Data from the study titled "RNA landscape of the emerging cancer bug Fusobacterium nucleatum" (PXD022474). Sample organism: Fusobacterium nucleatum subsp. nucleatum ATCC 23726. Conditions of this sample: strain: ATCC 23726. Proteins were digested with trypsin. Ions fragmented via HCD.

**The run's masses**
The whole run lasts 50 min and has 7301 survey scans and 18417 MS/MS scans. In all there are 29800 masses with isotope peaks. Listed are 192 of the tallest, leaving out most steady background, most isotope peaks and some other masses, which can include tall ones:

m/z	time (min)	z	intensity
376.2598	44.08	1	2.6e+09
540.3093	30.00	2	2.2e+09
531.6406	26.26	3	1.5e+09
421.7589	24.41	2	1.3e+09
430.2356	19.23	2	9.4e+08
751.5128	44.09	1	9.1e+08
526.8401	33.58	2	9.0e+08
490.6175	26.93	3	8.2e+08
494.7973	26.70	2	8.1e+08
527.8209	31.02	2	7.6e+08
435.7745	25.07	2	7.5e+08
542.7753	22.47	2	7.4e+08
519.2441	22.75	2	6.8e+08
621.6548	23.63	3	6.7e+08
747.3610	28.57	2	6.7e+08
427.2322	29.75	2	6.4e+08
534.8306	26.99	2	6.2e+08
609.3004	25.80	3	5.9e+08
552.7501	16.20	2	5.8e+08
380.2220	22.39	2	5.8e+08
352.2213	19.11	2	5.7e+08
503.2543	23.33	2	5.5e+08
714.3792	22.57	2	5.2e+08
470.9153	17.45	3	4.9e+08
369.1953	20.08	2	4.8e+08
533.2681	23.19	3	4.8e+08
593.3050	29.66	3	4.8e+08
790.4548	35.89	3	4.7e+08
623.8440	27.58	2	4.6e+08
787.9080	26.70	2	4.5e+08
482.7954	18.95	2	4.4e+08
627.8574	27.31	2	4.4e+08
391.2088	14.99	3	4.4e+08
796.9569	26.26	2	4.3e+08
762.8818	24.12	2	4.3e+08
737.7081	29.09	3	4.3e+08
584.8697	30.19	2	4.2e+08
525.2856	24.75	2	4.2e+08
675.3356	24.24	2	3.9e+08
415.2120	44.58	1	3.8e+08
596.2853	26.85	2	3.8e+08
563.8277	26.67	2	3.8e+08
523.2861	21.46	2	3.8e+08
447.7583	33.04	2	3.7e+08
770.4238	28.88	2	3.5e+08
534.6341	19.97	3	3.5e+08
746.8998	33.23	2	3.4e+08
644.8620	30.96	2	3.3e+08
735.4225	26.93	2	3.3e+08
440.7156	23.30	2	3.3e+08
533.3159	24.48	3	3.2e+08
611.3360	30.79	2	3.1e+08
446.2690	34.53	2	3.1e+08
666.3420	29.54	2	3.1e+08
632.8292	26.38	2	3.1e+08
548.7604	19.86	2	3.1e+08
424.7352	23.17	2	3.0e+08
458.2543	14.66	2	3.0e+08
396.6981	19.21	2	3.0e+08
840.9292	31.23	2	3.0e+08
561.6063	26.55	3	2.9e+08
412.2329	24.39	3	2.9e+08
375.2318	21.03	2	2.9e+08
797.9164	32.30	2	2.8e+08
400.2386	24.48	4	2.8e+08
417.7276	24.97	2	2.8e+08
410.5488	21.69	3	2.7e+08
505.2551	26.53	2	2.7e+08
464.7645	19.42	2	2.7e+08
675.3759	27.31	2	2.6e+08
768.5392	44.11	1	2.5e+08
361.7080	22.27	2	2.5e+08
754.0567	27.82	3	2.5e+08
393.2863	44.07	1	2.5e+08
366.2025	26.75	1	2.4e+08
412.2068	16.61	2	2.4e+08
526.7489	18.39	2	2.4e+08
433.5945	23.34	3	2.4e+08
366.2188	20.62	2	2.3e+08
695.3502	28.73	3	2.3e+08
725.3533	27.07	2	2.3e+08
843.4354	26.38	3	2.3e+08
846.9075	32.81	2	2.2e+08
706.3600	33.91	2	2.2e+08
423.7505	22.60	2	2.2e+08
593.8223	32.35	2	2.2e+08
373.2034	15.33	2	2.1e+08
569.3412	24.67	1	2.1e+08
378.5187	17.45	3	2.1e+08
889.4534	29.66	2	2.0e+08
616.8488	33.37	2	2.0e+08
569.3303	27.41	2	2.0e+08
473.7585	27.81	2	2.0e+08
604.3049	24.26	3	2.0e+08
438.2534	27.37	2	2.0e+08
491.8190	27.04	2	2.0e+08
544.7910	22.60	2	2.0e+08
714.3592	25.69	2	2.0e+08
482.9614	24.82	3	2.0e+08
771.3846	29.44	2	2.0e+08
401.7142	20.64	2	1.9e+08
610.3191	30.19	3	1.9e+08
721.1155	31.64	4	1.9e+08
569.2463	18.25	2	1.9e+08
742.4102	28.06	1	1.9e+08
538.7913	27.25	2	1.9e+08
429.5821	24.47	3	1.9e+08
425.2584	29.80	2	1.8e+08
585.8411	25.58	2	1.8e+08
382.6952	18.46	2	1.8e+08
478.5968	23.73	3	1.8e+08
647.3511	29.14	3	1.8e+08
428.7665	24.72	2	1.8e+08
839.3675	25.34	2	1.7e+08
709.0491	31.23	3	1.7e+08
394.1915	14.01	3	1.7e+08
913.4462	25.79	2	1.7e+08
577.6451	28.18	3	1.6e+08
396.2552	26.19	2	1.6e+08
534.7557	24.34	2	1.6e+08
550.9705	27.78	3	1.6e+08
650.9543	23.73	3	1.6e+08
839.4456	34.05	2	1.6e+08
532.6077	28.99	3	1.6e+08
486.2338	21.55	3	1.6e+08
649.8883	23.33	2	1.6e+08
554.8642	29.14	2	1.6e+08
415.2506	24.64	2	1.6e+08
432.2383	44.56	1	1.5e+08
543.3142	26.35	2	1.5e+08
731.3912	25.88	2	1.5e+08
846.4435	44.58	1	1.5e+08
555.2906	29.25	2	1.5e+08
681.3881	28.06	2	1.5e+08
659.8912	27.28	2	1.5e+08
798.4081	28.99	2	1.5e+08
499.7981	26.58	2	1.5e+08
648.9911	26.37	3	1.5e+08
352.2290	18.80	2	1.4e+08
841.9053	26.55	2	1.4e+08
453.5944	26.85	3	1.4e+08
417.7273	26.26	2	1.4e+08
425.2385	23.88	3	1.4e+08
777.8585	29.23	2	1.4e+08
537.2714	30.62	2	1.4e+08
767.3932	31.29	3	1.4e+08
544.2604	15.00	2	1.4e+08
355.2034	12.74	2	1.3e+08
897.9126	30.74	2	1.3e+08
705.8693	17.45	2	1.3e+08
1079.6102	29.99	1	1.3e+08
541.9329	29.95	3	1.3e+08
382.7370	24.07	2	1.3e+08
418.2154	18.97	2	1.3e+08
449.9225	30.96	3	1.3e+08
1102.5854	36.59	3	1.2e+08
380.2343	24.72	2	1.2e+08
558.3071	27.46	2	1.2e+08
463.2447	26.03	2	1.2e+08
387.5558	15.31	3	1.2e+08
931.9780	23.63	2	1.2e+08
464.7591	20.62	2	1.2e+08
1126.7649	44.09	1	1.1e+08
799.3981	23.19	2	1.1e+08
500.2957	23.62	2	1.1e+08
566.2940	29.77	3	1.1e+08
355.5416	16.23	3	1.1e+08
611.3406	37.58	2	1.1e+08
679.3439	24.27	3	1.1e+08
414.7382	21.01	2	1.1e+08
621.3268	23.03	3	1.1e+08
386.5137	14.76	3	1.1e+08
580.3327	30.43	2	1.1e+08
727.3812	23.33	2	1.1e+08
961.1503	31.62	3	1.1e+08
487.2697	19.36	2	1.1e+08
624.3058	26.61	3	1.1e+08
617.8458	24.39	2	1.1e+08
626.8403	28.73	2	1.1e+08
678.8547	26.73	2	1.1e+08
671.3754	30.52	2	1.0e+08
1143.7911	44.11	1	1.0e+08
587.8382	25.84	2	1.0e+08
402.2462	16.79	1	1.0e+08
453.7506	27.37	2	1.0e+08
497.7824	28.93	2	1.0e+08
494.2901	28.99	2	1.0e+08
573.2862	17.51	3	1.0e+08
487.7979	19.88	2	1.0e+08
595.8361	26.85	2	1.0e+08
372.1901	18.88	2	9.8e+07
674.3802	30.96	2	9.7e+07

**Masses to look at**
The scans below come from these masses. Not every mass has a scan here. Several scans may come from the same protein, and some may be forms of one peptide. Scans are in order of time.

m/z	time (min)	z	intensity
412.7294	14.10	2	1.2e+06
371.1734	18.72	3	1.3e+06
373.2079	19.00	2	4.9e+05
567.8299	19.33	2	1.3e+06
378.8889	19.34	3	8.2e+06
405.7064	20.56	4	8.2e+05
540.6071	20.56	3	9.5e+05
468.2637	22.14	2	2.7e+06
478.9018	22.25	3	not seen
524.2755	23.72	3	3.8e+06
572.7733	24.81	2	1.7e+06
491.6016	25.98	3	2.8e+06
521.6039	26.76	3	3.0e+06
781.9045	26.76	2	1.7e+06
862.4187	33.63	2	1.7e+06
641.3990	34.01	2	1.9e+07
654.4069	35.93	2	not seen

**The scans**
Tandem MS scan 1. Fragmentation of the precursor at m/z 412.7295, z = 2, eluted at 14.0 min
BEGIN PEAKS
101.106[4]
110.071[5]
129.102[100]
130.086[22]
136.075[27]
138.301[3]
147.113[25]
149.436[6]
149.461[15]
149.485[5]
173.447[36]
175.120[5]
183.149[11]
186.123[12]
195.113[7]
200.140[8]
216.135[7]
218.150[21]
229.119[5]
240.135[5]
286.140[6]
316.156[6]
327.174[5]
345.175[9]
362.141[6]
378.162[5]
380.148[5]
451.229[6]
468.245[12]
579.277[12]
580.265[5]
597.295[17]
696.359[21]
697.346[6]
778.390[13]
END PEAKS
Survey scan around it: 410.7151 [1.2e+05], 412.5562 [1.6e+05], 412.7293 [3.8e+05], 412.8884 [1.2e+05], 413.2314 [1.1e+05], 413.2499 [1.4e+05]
Marked peaks: 147.113 is y1 +K, 218.150 is y2 +A, 468.245 is y4 +SY, 597.295 is y5 +E, 696.359 is y6 +V, 129.102 is y1-H2O, 130.086 is y1-NH3, 200.140 is y2-H2O, 579.277 is y5-H2O, 580.265 is y5-NH3, 101.106 is a1, 380.148 is int. ESY, 136.075 is imm(Y)
Best candidate: KVESYAK
Est. probability: 99%
Source protein: D-3-phosphoglycerate dehydrogenase (FN0965, Q8REX0)

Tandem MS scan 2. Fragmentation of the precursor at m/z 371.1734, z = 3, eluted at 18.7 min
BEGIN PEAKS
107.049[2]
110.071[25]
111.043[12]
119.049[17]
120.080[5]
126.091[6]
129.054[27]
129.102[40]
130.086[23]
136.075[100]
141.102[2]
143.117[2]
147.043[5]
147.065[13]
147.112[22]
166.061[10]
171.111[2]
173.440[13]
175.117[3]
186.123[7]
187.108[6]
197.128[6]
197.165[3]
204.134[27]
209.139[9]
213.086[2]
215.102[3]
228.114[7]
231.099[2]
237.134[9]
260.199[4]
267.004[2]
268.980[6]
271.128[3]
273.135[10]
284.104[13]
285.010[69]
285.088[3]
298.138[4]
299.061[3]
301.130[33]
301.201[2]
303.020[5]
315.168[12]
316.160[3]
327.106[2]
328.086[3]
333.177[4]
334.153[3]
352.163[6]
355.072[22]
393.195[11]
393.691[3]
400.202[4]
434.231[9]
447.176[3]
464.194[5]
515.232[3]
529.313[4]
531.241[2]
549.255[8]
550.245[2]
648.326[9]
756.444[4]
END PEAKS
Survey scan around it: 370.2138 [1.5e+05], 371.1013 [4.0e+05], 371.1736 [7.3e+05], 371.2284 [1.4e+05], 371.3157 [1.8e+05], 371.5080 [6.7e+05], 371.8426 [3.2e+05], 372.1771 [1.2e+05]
Marked peaks: 147.112 is y1 +K, 204.134 is y2 +G, 333.177 is y3 +E, 434.231 is y4 +T, 549.255 is y5 +D, 648.326 is y6 +V, 393.195 is y7^2 +H, 464.194 is b3 +YYH, 129.102 is y1-H2O, 130.086 is y1-NH3, 186.123 is y2-H2O, 187.108 is y2-NH3, 315.168 is y3-H2O, 531.241 is y5-H2O, 352.163 is int. HVD, 400.202 is int. YHV, 110.071 is imm(H), 136.075 is imm(Y)
Best candidate: YYHVDTEGK
Est. probability: 99%
Source protein: D-3-phosphoglycerate dehydrogenase (FN0965, Q8REX0)

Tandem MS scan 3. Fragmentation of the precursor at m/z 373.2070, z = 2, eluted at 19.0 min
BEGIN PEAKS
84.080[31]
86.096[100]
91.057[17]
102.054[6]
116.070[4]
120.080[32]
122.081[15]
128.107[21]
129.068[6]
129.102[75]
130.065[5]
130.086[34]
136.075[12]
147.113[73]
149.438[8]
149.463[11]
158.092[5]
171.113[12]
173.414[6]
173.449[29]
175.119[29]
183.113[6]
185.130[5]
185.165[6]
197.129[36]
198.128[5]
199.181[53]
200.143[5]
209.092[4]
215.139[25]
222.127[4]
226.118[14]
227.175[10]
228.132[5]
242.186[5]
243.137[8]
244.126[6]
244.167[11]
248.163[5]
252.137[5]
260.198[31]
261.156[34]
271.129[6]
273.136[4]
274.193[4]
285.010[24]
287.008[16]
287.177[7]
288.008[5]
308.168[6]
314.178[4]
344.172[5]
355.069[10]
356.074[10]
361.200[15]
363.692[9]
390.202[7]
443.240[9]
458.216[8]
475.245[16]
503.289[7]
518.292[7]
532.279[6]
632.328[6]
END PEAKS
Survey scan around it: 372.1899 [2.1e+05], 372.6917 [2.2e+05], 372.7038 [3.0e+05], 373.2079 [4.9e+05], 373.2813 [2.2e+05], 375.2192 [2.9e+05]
Marked peaks: nothing assigned
Best candidate: unidentified

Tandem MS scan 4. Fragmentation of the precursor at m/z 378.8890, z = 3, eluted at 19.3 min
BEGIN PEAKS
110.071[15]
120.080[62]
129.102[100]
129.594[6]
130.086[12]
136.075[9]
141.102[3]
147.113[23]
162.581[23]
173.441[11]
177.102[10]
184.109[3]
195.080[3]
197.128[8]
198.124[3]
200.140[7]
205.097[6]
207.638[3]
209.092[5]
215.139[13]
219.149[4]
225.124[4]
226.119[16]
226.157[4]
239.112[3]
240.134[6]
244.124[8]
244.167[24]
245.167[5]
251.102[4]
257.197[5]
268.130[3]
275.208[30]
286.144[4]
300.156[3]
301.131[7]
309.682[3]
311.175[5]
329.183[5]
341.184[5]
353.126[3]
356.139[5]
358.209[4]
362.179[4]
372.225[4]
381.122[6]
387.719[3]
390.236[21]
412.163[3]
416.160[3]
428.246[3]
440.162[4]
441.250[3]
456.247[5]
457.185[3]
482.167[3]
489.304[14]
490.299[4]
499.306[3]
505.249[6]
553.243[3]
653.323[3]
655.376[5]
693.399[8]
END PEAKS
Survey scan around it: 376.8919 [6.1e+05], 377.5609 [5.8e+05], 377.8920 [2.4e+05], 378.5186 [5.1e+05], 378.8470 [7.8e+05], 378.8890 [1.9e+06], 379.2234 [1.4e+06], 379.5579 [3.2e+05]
Marked peaks: 147.113 is y1 +K, 275.208 is y2 +K, 390.236 is y3 +D, 489.304 is y4 +V, 693.399 is y6 +GF, 200.140 is b2 +AK, 329.183 is b3 +E, 129.102 is y1-H2O, 130.086 is y1-NH3, 257.197 is y2-H2O, 129.594 is y2-NH3^2, 372.225 is y3-H2O, 309.682 is y5-H2O^2, 311.175 is b3-H2O, 300.156 is int. ELG, 120.080 is imm(F)
Best candidate: AKELGFVDKK
Est. probability: 99%
Source protein: ABC transporter, ATP-binding protein (oppF4, D5RBU9)

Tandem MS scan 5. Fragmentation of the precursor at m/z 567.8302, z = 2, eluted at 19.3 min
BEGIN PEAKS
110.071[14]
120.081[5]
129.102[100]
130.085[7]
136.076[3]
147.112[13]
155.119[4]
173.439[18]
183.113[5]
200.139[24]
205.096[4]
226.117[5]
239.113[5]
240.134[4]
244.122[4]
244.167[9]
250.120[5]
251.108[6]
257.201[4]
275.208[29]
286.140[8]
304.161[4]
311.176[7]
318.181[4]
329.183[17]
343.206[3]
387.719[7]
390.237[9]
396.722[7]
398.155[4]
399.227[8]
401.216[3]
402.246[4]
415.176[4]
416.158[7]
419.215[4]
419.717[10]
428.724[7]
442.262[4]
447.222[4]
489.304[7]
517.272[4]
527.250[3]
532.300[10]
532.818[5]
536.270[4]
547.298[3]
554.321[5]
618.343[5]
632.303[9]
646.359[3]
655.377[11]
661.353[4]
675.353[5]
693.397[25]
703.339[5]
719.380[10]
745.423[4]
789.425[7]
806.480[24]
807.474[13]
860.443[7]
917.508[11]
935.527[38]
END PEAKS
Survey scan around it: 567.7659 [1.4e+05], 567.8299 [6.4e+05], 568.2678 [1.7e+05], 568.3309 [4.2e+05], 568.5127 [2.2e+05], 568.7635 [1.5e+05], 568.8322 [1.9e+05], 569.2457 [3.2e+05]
The same neutral mass as scan 4, in a different charge state and at about the same time. Shared peaks include scan 4's b2, b3, y1, y2, y3, y4 and y6.
Marked peaks: 147.112 is y1 +K, 275.208 is y2 +K, 390.237 is y3 +D, 489.304 is y4 +V, 693.397 is y6 +GF, 806.480 is y7 +L, 935.527 is y8 +E, 200.139 is b2 +AK, 329.183 is b3 +E, 442.262 is b4 +L, 646.359 is b6 +GF, 745.423 is b7 +V, 860.443 is b8 +D, 129.102 is y1-H2O, 130.085 is y1-NH3, 917.508 is y8-H2O, 183.113 is b2-NH3, 311.176 is b3-H2O, 318.181 is int. LGF, 447.222 is int. ELGF, 120.081 is imm(F)
Best candidate: AKELGFVDKK
Est. probability: 99%
Source protein: ABC transporter, ATP-binding protein (oppF4, D5RBU9)

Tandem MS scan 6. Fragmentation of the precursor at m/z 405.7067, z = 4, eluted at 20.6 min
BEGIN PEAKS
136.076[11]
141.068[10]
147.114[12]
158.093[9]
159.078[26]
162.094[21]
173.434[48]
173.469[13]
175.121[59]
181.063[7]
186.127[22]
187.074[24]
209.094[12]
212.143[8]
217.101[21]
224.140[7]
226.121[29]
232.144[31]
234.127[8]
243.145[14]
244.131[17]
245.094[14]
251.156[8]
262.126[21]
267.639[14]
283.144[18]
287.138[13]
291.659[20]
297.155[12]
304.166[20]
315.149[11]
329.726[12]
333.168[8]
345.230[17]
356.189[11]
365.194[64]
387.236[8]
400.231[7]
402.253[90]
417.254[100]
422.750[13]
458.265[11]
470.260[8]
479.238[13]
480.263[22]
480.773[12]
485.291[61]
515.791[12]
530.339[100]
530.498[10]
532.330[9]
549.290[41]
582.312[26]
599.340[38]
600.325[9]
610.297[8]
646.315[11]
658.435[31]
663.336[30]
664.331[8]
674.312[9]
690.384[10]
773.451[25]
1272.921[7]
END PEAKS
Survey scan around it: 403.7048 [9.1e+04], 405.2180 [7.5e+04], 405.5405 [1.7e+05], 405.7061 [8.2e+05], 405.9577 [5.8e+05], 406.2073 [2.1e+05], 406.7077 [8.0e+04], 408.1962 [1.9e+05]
Marked peaks: 175.121 is y1 +R, 304.166 is y2 +E, 417.254 is y3 +L, 530.339 is y4 +I, 658.435 is y5 +K, 329.726 is y5^2, 387.236 is y6^2 +D, 422.750 is y7^2 +A, 480.263 is y8^2 +D, 515.791 is y9^2 +A, 186.127 is b2 +GK, 333.168 is b3 +M[+15.9949], 158.093 is y1-NH3, 287.138 is y2-NH3, 400.231 is y3-NH3, 315.149 is b3-H2O
Best candidate: GKM[+15.9949]EQADADKILER
Est. probability: 99%
Source protein: 3-hydroxyacyl-CoA dehydrogenase, NAD binding domain protein (hbd, D5RAC0)

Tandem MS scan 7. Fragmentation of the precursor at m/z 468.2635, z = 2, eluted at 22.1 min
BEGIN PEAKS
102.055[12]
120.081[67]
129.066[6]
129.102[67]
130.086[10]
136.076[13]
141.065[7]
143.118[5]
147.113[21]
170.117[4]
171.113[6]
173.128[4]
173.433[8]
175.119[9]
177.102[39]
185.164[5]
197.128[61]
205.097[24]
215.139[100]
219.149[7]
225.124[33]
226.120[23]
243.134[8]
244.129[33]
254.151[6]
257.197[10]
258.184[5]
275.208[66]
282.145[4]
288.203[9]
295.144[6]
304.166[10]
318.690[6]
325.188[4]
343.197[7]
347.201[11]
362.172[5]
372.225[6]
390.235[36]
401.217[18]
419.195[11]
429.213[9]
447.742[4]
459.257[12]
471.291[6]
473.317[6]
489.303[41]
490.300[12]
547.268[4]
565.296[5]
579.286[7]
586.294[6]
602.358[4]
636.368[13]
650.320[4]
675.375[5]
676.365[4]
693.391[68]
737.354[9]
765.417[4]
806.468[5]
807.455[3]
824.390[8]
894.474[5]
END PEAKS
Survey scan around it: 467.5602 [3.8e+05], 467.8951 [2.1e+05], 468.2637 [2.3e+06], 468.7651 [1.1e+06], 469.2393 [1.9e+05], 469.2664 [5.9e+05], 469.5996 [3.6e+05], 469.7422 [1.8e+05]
Relative to scan 4, this peptide measures about 199.13 Da lighter. Recurring here: scan 4's y1, y2, y3, y4 and y6.
Marked peaks: 147.113 is y1 +K, 275.208 is y2 +K, 390.235 is y3 +D, 489.303 is y4 +V, 636.368 is y5 +F, 318.690 is y5^2, 693.391 is y6 +G, 347.201 is y6^2, 243.134 is b2 +EL, 129.102 is y1-H2O, 130.086 is y1-NH3, 257.197 is y2-H2O, 258.184 is y2-NH3, 372.225 is y3-H2O, 471.291 is y4-H2O, 676.365 is y6-NH3, 225.124 is b2-H2O, 282.145 is b3-H2O, 429.213 is b4-H2O, 102.055 is a1, 215.139 is a2, 459.257 is parent-H2O^2, 143.118 is int. LG-CO, 171.113 is int. LG, 177.102 is int. GF-CO, 205.097 is int. GF, 244.129 is int. DK, 304.166 is int. GFV, 343.197 is int. VDK, 362.172 is int. FVD, 419.195 is int. GFVD, 120.081 is imm(F)
Best candidate: ELGFVDKK
Est. probability: 99%
Source protein: ABC transporter, ATP-binding protein (oppF4, D5RBU9)

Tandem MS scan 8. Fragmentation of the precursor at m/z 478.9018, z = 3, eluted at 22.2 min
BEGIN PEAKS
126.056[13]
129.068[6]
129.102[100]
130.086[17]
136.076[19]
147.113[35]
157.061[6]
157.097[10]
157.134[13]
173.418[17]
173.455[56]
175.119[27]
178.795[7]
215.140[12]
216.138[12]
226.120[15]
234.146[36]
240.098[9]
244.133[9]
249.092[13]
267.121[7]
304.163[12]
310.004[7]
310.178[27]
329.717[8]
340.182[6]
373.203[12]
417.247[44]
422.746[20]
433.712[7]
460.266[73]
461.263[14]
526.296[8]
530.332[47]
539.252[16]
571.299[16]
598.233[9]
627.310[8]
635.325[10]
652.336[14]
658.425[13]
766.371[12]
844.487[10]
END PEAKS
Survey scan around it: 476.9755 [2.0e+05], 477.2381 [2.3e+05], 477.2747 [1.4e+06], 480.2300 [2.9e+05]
Against scan 6, the neutral mass is about 185.11 Da lighter. The peaks in common include that scan's y1, y2, y3, y4, y5, y5^2 and y7^2.
Marked peaks: 175.119 is y1 +R, 304.163 is y2 +E, 417.247 is y3 +L, 530.332 is y4 +I, 658.425 is y5 +K, 329.717 is y5^2, 844.487 is y7 +AD, 422.746 is y7^2, 571.299 is y10-NH3^2, 635.325 is y11-H2O^2, 249.092 is a2
Best candidate: M[+15.9949]EQADADKILER
Est. probability: 99%
Source protein: 3-hydroxyacyl-CoA dehydrogenase, NAD binding domain protein (hbd, D5RAC0)

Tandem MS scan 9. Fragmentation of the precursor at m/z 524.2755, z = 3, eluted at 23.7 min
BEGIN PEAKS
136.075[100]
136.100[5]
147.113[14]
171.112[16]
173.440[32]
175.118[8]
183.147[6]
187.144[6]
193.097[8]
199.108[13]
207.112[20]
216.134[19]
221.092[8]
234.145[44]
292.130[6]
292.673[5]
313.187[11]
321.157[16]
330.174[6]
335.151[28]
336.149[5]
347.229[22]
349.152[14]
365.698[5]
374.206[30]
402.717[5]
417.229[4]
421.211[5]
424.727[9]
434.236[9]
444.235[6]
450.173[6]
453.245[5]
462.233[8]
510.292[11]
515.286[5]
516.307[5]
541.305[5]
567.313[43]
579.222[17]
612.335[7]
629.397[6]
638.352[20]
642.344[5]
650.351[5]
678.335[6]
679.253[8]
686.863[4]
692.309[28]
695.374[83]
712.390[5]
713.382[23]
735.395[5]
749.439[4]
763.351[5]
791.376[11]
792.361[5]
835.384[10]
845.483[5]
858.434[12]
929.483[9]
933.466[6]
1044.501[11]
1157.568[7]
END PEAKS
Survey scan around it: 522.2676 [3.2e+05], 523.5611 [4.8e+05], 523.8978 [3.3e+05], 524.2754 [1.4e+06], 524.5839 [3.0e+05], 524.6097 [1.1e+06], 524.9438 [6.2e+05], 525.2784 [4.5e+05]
Marked peaks: 147.113 is y1 +K, 234.145 is y2 +S, 347.229 is y3 +I, 510.292 is y4 +Y, 567.313 is y5 +G, 638.352 is y6 +A, 695.374 is y7 +G, 858.434 is y8 +Y, 1044.501 is y10 +DA, 686.863 is y13^2 +SKI, 199.108 is b2 +TP, 642.344 is b6, 713.382 is b7 +A, 933.466 is b9 +YG, 216.134 is y2-H2O, 421.211 is y8-NH3^2, 171.112 is a2, 193.097 is int. YG-CO, 221.092 is int. YG, 292.130 is int. AYG, 313.187 is int. PSK, 349.152 is int. YGAG, 612.335 is int. PSKIDA, 136.075 is imm(Y)
Best candidate: TPSKIDAYGAGYISK
Est. probability: 99%
Source protein: Formate acetyltransferase (pflB, D5RDZ7)

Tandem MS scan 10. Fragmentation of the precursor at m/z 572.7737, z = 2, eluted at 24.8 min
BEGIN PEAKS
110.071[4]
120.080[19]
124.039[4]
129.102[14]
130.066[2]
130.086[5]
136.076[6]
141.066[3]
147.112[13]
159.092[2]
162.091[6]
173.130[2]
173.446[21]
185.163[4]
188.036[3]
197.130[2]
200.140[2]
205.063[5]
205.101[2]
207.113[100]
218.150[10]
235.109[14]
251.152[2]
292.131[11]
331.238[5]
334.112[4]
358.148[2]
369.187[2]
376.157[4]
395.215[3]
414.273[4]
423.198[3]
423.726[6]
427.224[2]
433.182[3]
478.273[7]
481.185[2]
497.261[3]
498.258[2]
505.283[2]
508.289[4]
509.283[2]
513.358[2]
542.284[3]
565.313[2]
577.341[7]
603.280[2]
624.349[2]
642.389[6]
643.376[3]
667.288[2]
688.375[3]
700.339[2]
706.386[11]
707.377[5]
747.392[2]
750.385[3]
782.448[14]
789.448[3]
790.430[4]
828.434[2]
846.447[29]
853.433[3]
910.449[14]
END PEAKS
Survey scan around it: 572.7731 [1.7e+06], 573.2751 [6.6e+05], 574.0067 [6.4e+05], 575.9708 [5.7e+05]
Marked peaks: 147.112 is y1 +K, 218.150 is y2 +A, 331.238 is y3 +I, 478.273 is y4 +M[+15.9949], 577.341 is y5 +V, 706.386 is y6 +E, 853.433 is y7 +M[+15.9949], 910.449 is y8 +G, 235.109 is b2 +SF, 292.131 is b3 +G, 667.288 is b6 +M[+15.9949]EV, 129.102 is y1-H2O, 130.086 is y1-NH3, 200.140 is y2-H2O, 414.273 is y4-CH4SO, 642.389 is y6-CH4SO, 688.375 is y6-H2O, 846.447 is y8-CH4SO, 603.280 is b6-CH4SO, 207.113 is a2, 205.101 is int. FG, 334.112 is int. GM[+15.9949]E, 358.148 is int. M[+15.9949]EV-H2O, 376.157 is int. M[+15.9949]EV, 120.080 is imm(F)
Best candidate: SFGM[+15.9949]EVM[+15.9949]IAK
Est. probability: 99%
Source protein: D-3-phosphoglycerate dehydrogenase (FN0965, Q8REX0)

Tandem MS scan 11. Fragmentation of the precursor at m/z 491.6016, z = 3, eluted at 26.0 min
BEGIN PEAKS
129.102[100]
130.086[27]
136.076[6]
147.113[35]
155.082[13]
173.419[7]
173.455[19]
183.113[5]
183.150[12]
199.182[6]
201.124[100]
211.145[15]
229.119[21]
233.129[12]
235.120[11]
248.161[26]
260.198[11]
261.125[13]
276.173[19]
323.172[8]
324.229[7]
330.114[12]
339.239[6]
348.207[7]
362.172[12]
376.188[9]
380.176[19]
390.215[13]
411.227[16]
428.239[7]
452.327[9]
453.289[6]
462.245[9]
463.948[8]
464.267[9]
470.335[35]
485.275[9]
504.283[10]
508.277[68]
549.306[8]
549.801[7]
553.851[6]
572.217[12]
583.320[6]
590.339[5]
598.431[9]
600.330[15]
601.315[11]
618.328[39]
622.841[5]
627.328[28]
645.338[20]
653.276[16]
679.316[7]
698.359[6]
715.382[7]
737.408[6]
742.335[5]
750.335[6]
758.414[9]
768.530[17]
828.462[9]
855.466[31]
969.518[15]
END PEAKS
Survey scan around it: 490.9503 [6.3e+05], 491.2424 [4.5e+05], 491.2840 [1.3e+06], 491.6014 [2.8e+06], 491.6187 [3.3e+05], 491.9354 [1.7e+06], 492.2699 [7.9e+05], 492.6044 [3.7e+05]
Marked peaks: 147.113 is y1 +K, 248.161 is y2 +T, 411.227 is y3 +Y, 508.277 is y4 +P, 645.338 is y5 +H, 323.172 is y5^2, 758.414 is y6 +I, 855.466 is y7 +P, 428.239 is y7^2, 969.518 is y8 +N, 549.306 is y9^2 +K, 622.841 is y10^2 +F, 229.119 is b2 +DL, 376.188 is b3 +F, 504.283 is b4 +K, 618.328 is b5 +N, 715.382 is b6 +P, 828.462 is b7 +I, 129.102 is y1-H2O, 130.086 is y1-NH3, 627.328 is y5-H2O, 698.359 is b6-NH3, 201.124 is a2, 183.150 is int. PI-CO, 211.145 is int. PI, 233.129 is int. PY-CO, 235.120 is int. HP, 261.125 is int. PY, 276.173 is int. FK, 348.207 is int. PIH, 362.172 is int. PYT, 390.215 is int. FKN, 462.245 is int. NPIH, 136.076 is imm(Y)
Best candidate: DLFKNPIHPYTK
Est. probability: 99%
Source protein: ABC transporter, ATP-binding protein (oppF4, D5RBU9)

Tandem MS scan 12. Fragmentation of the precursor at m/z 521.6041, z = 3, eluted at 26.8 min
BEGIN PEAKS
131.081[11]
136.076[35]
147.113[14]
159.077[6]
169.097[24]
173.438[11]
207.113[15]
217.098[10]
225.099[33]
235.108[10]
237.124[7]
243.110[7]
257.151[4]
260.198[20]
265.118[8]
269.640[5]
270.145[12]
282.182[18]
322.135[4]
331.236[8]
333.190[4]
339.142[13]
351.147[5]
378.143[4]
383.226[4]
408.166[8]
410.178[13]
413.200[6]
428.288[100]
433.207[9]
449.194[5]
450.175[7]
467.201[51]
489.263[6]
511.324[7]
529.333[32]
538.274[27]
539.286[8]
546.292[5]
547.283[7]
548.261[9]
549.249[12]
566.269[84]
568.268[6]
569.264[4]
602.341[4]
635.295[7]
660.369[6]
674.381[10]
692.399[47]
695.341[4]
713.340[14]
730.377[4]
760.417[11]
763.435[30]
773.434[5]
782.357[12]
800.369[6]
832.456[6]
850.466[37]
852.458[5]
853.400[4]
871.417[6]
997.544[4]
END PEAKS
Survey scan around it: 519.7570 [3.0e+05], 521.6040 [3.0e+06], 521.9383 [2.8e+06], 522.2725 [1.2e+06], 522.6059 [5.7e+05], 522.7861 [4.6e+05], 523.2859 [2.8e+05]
Marked peaks: 147.113 is y1 +K, 260.198 is y2 +I, 331.236 is y3 +A, 428.288 is y4 +P, 529.333 is y5 +T, 692.399 is y6 +Y, 763.435 is y7 +A, 850.466 is y8 +S, 997.544 is y9 +F, 225.099 is b2 +SH, 339.142 is b3 +N, 410.178 is b4 +A, 467.201 is b5 +G, 566.269 is b6 +V, 713.340 is b7 +F, 800.369 is b8 +S, 871.417 is b9 +A, 568.268 is b11^2 +YT, 511.324 is y5-H2O, 674.381 is y6-H2O, 832.456 is y8-H2O, 449.194 is b5-H2O, 450.175 is b5-NH3, 548.261 is b6-H2O, 549.249 is b6-NH3, 782.357 is b8-H2O, 853.400 is b9-H2O, 538.274 is a6, 131.081 is int. SA-CO, 159.077 is int. SA, 169.097 is int. PA, 207.113 is int. FS-CO, 217.098 is int. FS-H2O, 235.108 is int. FS, 237.124 is int. YT-CO, 243.110 is int. NAG, 265.118 is int. YT, 270.145 is int. TPA, 282.182 is int. PAI, 433.207 is int. AYTP, 136.076 is imm(Y)
Best candidate: SHNAGVFSAYTPAIK
Est. probability: 99%
Source protein: Formate acetyltransferase (pflB, D5RDZ7)

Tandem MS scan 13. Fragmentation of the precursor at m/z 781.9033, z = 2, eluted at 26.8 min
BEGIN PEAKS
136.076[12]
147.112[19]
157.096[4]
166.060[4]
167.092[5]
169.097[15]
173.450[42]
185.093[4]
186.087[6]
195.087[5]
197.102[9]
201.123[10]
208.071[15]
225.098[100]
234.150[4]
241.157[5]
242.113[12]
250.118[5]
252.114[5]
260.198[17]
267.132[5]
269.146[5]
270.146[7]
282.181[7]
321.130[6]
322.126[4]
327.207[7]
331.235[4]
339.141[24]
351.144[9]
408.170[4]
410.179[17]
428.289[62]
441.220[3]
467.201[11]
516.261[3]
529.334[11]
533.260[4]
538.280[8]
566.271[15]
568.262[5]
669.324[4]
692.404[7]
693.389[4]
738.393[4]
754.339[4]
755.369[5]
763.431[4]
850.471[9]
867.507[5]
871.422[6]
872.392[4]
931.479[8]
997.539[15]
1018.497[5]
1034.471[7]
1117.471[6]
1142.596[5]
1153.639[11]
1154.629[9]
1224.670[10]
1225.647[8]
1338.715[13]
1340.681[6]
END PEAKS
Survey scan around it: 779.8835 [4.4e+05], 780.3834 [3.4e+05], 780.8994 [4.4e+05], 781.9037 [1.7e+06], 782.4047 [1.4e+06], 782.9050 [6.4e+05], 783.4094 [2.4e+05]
Same neutral mass as scan 12, at another charge and at about the same time. The peaks in common include that scan's y2, y3, y4, y5, y6, y7, y8 and y9.
Marked peaks: 147.112 is y1 +K, 260.198 is y2 +I, 331.235 is y3 +A, 428.289 is y4 +P, 529.334 is y5 +T, 692.404 is y6 +Y, 763.431 is y7 +A, 850.471 is y8 +S, 997.539 is y9 +F, 1153.639 is y11 +GV, 1224.670 is y12 +A, 1338.715 is y13 +N, 738.393 is y14^2 +H, 225.098 is b2 +SH, 339.141 is b3 +N, 410.179 is b4 +A, 467.201 is b5 +G, 566.271 is b6 +V, 871.422 is b9 +FSA, 1034.471 is b10 +Y, 568.262 is b11^2 +T, 321.130 is b3-H2O, 197.102 is a2, 157.096 is int. GV, 169.097 is int. PA, 186.087 is int. NA, 270.146 is int. TPA, 282.181 is int. PAI, 136.076 is imm(Y)
Best candidate: SHNAGVFSAYTPAIK
Est. probability: 99%
Source protein: Formate acetyltransferase (pflB, D5RDZ7)

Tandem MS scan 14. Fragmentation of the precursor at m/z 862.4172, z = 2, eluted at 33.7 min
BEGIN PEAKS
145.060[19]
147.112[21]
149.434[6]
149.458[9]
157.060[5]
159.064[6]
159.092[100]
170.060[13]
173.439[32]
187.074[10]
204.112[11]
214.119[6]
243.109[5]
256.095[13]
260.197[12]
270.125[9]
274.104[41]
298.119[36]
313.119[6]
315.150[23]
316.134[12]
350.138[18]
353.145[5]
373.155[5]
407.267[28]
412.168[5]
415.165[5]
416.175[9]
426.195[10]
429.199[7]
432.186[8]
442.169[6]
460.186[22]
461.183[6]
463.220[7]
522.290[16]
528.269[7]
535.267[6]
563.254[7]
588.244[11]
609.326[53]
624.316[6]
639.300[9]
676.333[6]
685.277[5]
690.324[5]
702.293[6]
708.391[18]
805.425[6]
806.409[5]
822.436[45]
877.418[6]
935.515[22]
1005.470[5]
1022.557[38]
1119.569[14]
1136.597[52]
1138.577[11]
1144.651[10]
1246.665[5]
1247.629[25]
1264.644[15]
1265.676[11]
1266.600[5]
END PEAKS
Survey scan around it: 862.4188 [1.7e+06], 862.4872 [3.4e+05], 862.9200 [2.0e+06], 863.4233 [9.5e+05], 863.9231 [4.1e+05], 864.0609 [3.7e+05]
Marked peaks: 147.112 is y1 +K, 260.197 is y2 +I, 407.267 is y3 +F, 522.290 is y4 +D, 609.326 is y5 +S, 708.391 is y6 +V, 822.436 is y7 +N, 935.515 is y8 +I, 1022.557 is y9 +S, 1136.597 is y10 +N, 1264.644 is y11 +Q, 145.060 is b2 +SG, 274.104 is b3 +E, 460.186 is b4 +W, 588.244 is b5 +Q, 702.293 is b6 +N, 805.425 is y7-NH3, 1119.569 is y10-NH3, 1246.665 is y11-H2O, 1247.629 is y11-NH3, 624.316 is y11-NH3^2, 256.095 is b3-H2O, 442.169 is b4-H2O, 432.186 is a4, 214.119 is int. NV, 243.109 is int. QN, 350.138 is int. SDF, 416.175 is int. NVSD, 463.220 is int. SDFI, 159.092 is imm(W)
Best candidate: SGEWQNSINVSDFIK
Est. probability: 99%
Source protein: Formate acetyltransferase (pflB, D5RDZ7)

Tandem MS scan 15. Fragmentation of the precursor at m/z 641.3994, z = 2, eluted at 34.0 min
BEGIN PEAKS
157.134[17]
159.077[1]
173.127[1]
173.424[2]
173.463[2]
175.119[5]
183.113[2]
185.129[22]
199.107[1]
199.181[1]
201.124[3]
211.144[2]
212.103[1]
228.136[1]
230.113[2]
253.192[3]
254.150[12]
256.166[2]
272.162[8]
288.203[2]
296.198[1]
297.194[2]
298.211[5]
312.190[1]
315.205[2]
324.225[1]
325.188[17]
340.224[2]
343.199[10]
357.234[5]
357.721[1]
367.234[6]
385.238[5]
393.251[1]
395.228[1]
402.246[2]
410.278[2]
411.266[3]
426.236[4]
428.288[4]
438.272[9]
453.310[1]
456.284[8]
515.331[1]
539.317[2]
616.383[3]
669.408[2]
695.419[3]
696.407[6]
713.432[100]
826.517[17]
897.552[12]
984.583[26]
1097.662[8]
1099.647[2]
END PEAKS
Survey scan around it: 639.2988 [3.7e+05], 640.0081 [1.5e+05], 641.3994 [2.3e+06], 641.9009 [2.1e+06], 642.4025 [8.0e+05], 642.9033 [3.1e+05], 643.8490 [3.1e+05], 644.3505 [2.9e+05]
Marked peaks: 175.119 is y1 +R, 288.203 is y2 +I, 402.246 is y3 +N, 515.331 is y4 +I, 616.383 is y5 +T, 713.432 is y6 +P, 826.517 is y7 +I, 897.552 is y8 +A, 984.583 is y9 +S, 1097.662 is y10 +L, 185.129 is b2 +AL, 298.211 is b3 +L, 456.284 is b5 +SA, 695.419 is y6-H2O, 696.407 is y6-NH3, 367.234 is b4-H2O, 438.272 is b5-H2O, 157.134 is a2, 428.288 is a5, 159.077 is int. SA, 173.127 is int. LS-CO, 183.113 is int. LS-H2O, 199.107 is int. PT, 201.124 is int. LS, 211.144 is int. IP, 228.136 is int. IN, 254.150 is int. LSA-H2O, 272.162 is int. LSA, 312.190 is int. IPT, 426.236 is int. PTIN, 539.317 is int. PTINI
Best candidate: ALLSAIPTINIR
Est. probability: 99%
Source protein: ABC transporter, ATP-binding protein (oppF4, D5RBU9)

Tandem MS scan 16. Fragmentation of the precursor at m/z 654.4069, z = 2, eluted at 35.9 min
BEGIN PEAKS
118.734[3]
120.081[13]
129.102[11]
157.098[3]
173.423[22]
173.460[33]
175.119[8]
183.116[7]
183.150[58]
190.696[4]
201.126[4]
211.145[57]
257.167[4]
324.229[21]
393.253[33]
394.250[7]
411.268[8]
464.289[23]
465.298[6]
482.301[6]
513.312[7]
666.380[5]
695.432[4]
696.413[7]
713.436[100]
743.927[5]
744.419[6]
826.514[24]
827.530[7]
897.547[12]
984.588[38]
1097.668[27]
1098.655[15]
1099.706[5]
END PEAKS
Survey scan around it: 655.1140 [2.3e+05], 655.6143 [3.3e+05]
Compared with scan 15, this peptide measures about 26.01 Da heavier. Recurring here: scan 15's y1, y6, y7, y8, y9 and y10. Shifted by that mass: that scan's b2 to 211.145, b3 to 324.229, b5 to 482.301.
Marked peaks: 175.119 is y1 +R, 713.436 is y6, 826.514 is y7 +I, 897.547 is y8 +A, 984.588 is y9 +S, 1097.668 is y10 +L, 211.145 is b2 +[+26.0157]-AL, 324.229 is b3 +L, 411.268 is b4 +S, 482.301 is b5 +A, 695.432 is y6-H2O, 696.413 is y6-NH3, 393.253 is b4-H2O, 464.289 is b5-H2O, 183.150 is a2, 201.126 is int. LS
Best candidate: [+26.0157]-ALLSAIPTINIR
Est. probability: 85%
Not ruled out: another sequence or form, 15%
Source protein: ABC transporter, ATP-binding protein (oppF4, D5RBU9)

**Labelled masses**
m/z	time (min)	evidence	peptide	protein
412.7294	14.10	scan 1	KVESYAK	D-3-phosphoglycerate dehydrogenase (Q8REX0)
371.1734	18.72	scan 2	YYHVDTEGK	D-3-phosphoglycerate dehydrogenase (Q8REX0)
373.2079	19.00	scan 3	no label	-
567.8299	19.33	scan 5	AKELGFVDKK	oppF4
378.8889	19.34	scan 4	AKELGFVDKK	oppF4
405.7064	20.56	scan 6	GKM[+15.9949]EQADADKILER	hbd
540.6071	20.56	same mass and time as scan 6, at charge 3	GKM[+15.9949]EQADADKILER	hbd
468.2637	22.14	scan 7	ELGFVDKK	oppF4
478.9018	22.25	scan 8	M[+15.9949]EQADADKILER	hbd
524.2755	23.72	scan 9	TPSKIDAYGAGYISK	pflB
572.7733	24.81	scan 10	SFGM[+15.9949]EVM[+15.9949]IAK	D-3-phosphoglycerate dehydrogenase (Q8REX0)
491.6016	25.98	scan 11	DLFKNPIHPYTK	oppF4
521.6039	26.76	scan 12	SHNAGVFSAYTPAIK	pflB
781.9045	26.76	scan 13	SHNAGVFSAYTPAIK	pflB
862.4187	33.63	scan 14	SGEWQNSINVSDFIK	pflB
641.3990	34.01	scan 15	ALLSAIPTINIR	oppF4
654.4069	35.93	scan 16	[+26.0157]-ALLSAIPTINIR	oppF4

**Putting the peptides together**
- Scans 1, 2 and 10: 3 peptides of D-3-phosphoglycerate dehydrogenase (FN0965, Q8REX0). These scans cover residues 143-151 and 164-180 of its 321 residues.
- Scans 4, 5, 7, 11, 15 and 16: 4 peptides of ABC transporter, ATP-binding protein (oppF4, D5RBU9). These scans cover residues 236-259 and 315-324 of its 324 residues.
- Scans 6 and 8: 2 peptides of 3-hydroxyacyl-CoA dehydrogenase, NAD binding domain protein (hbd, D5RAC0). These scans cover residues 55-68 of its 279 residues.
- Scans 9, 12, 13 and 14: 3 peptides of Formate acetyltransferase (pflB, D5RDZ7). These scans cover residues 9-23, 69-83 and 135-149 of its 743 residues.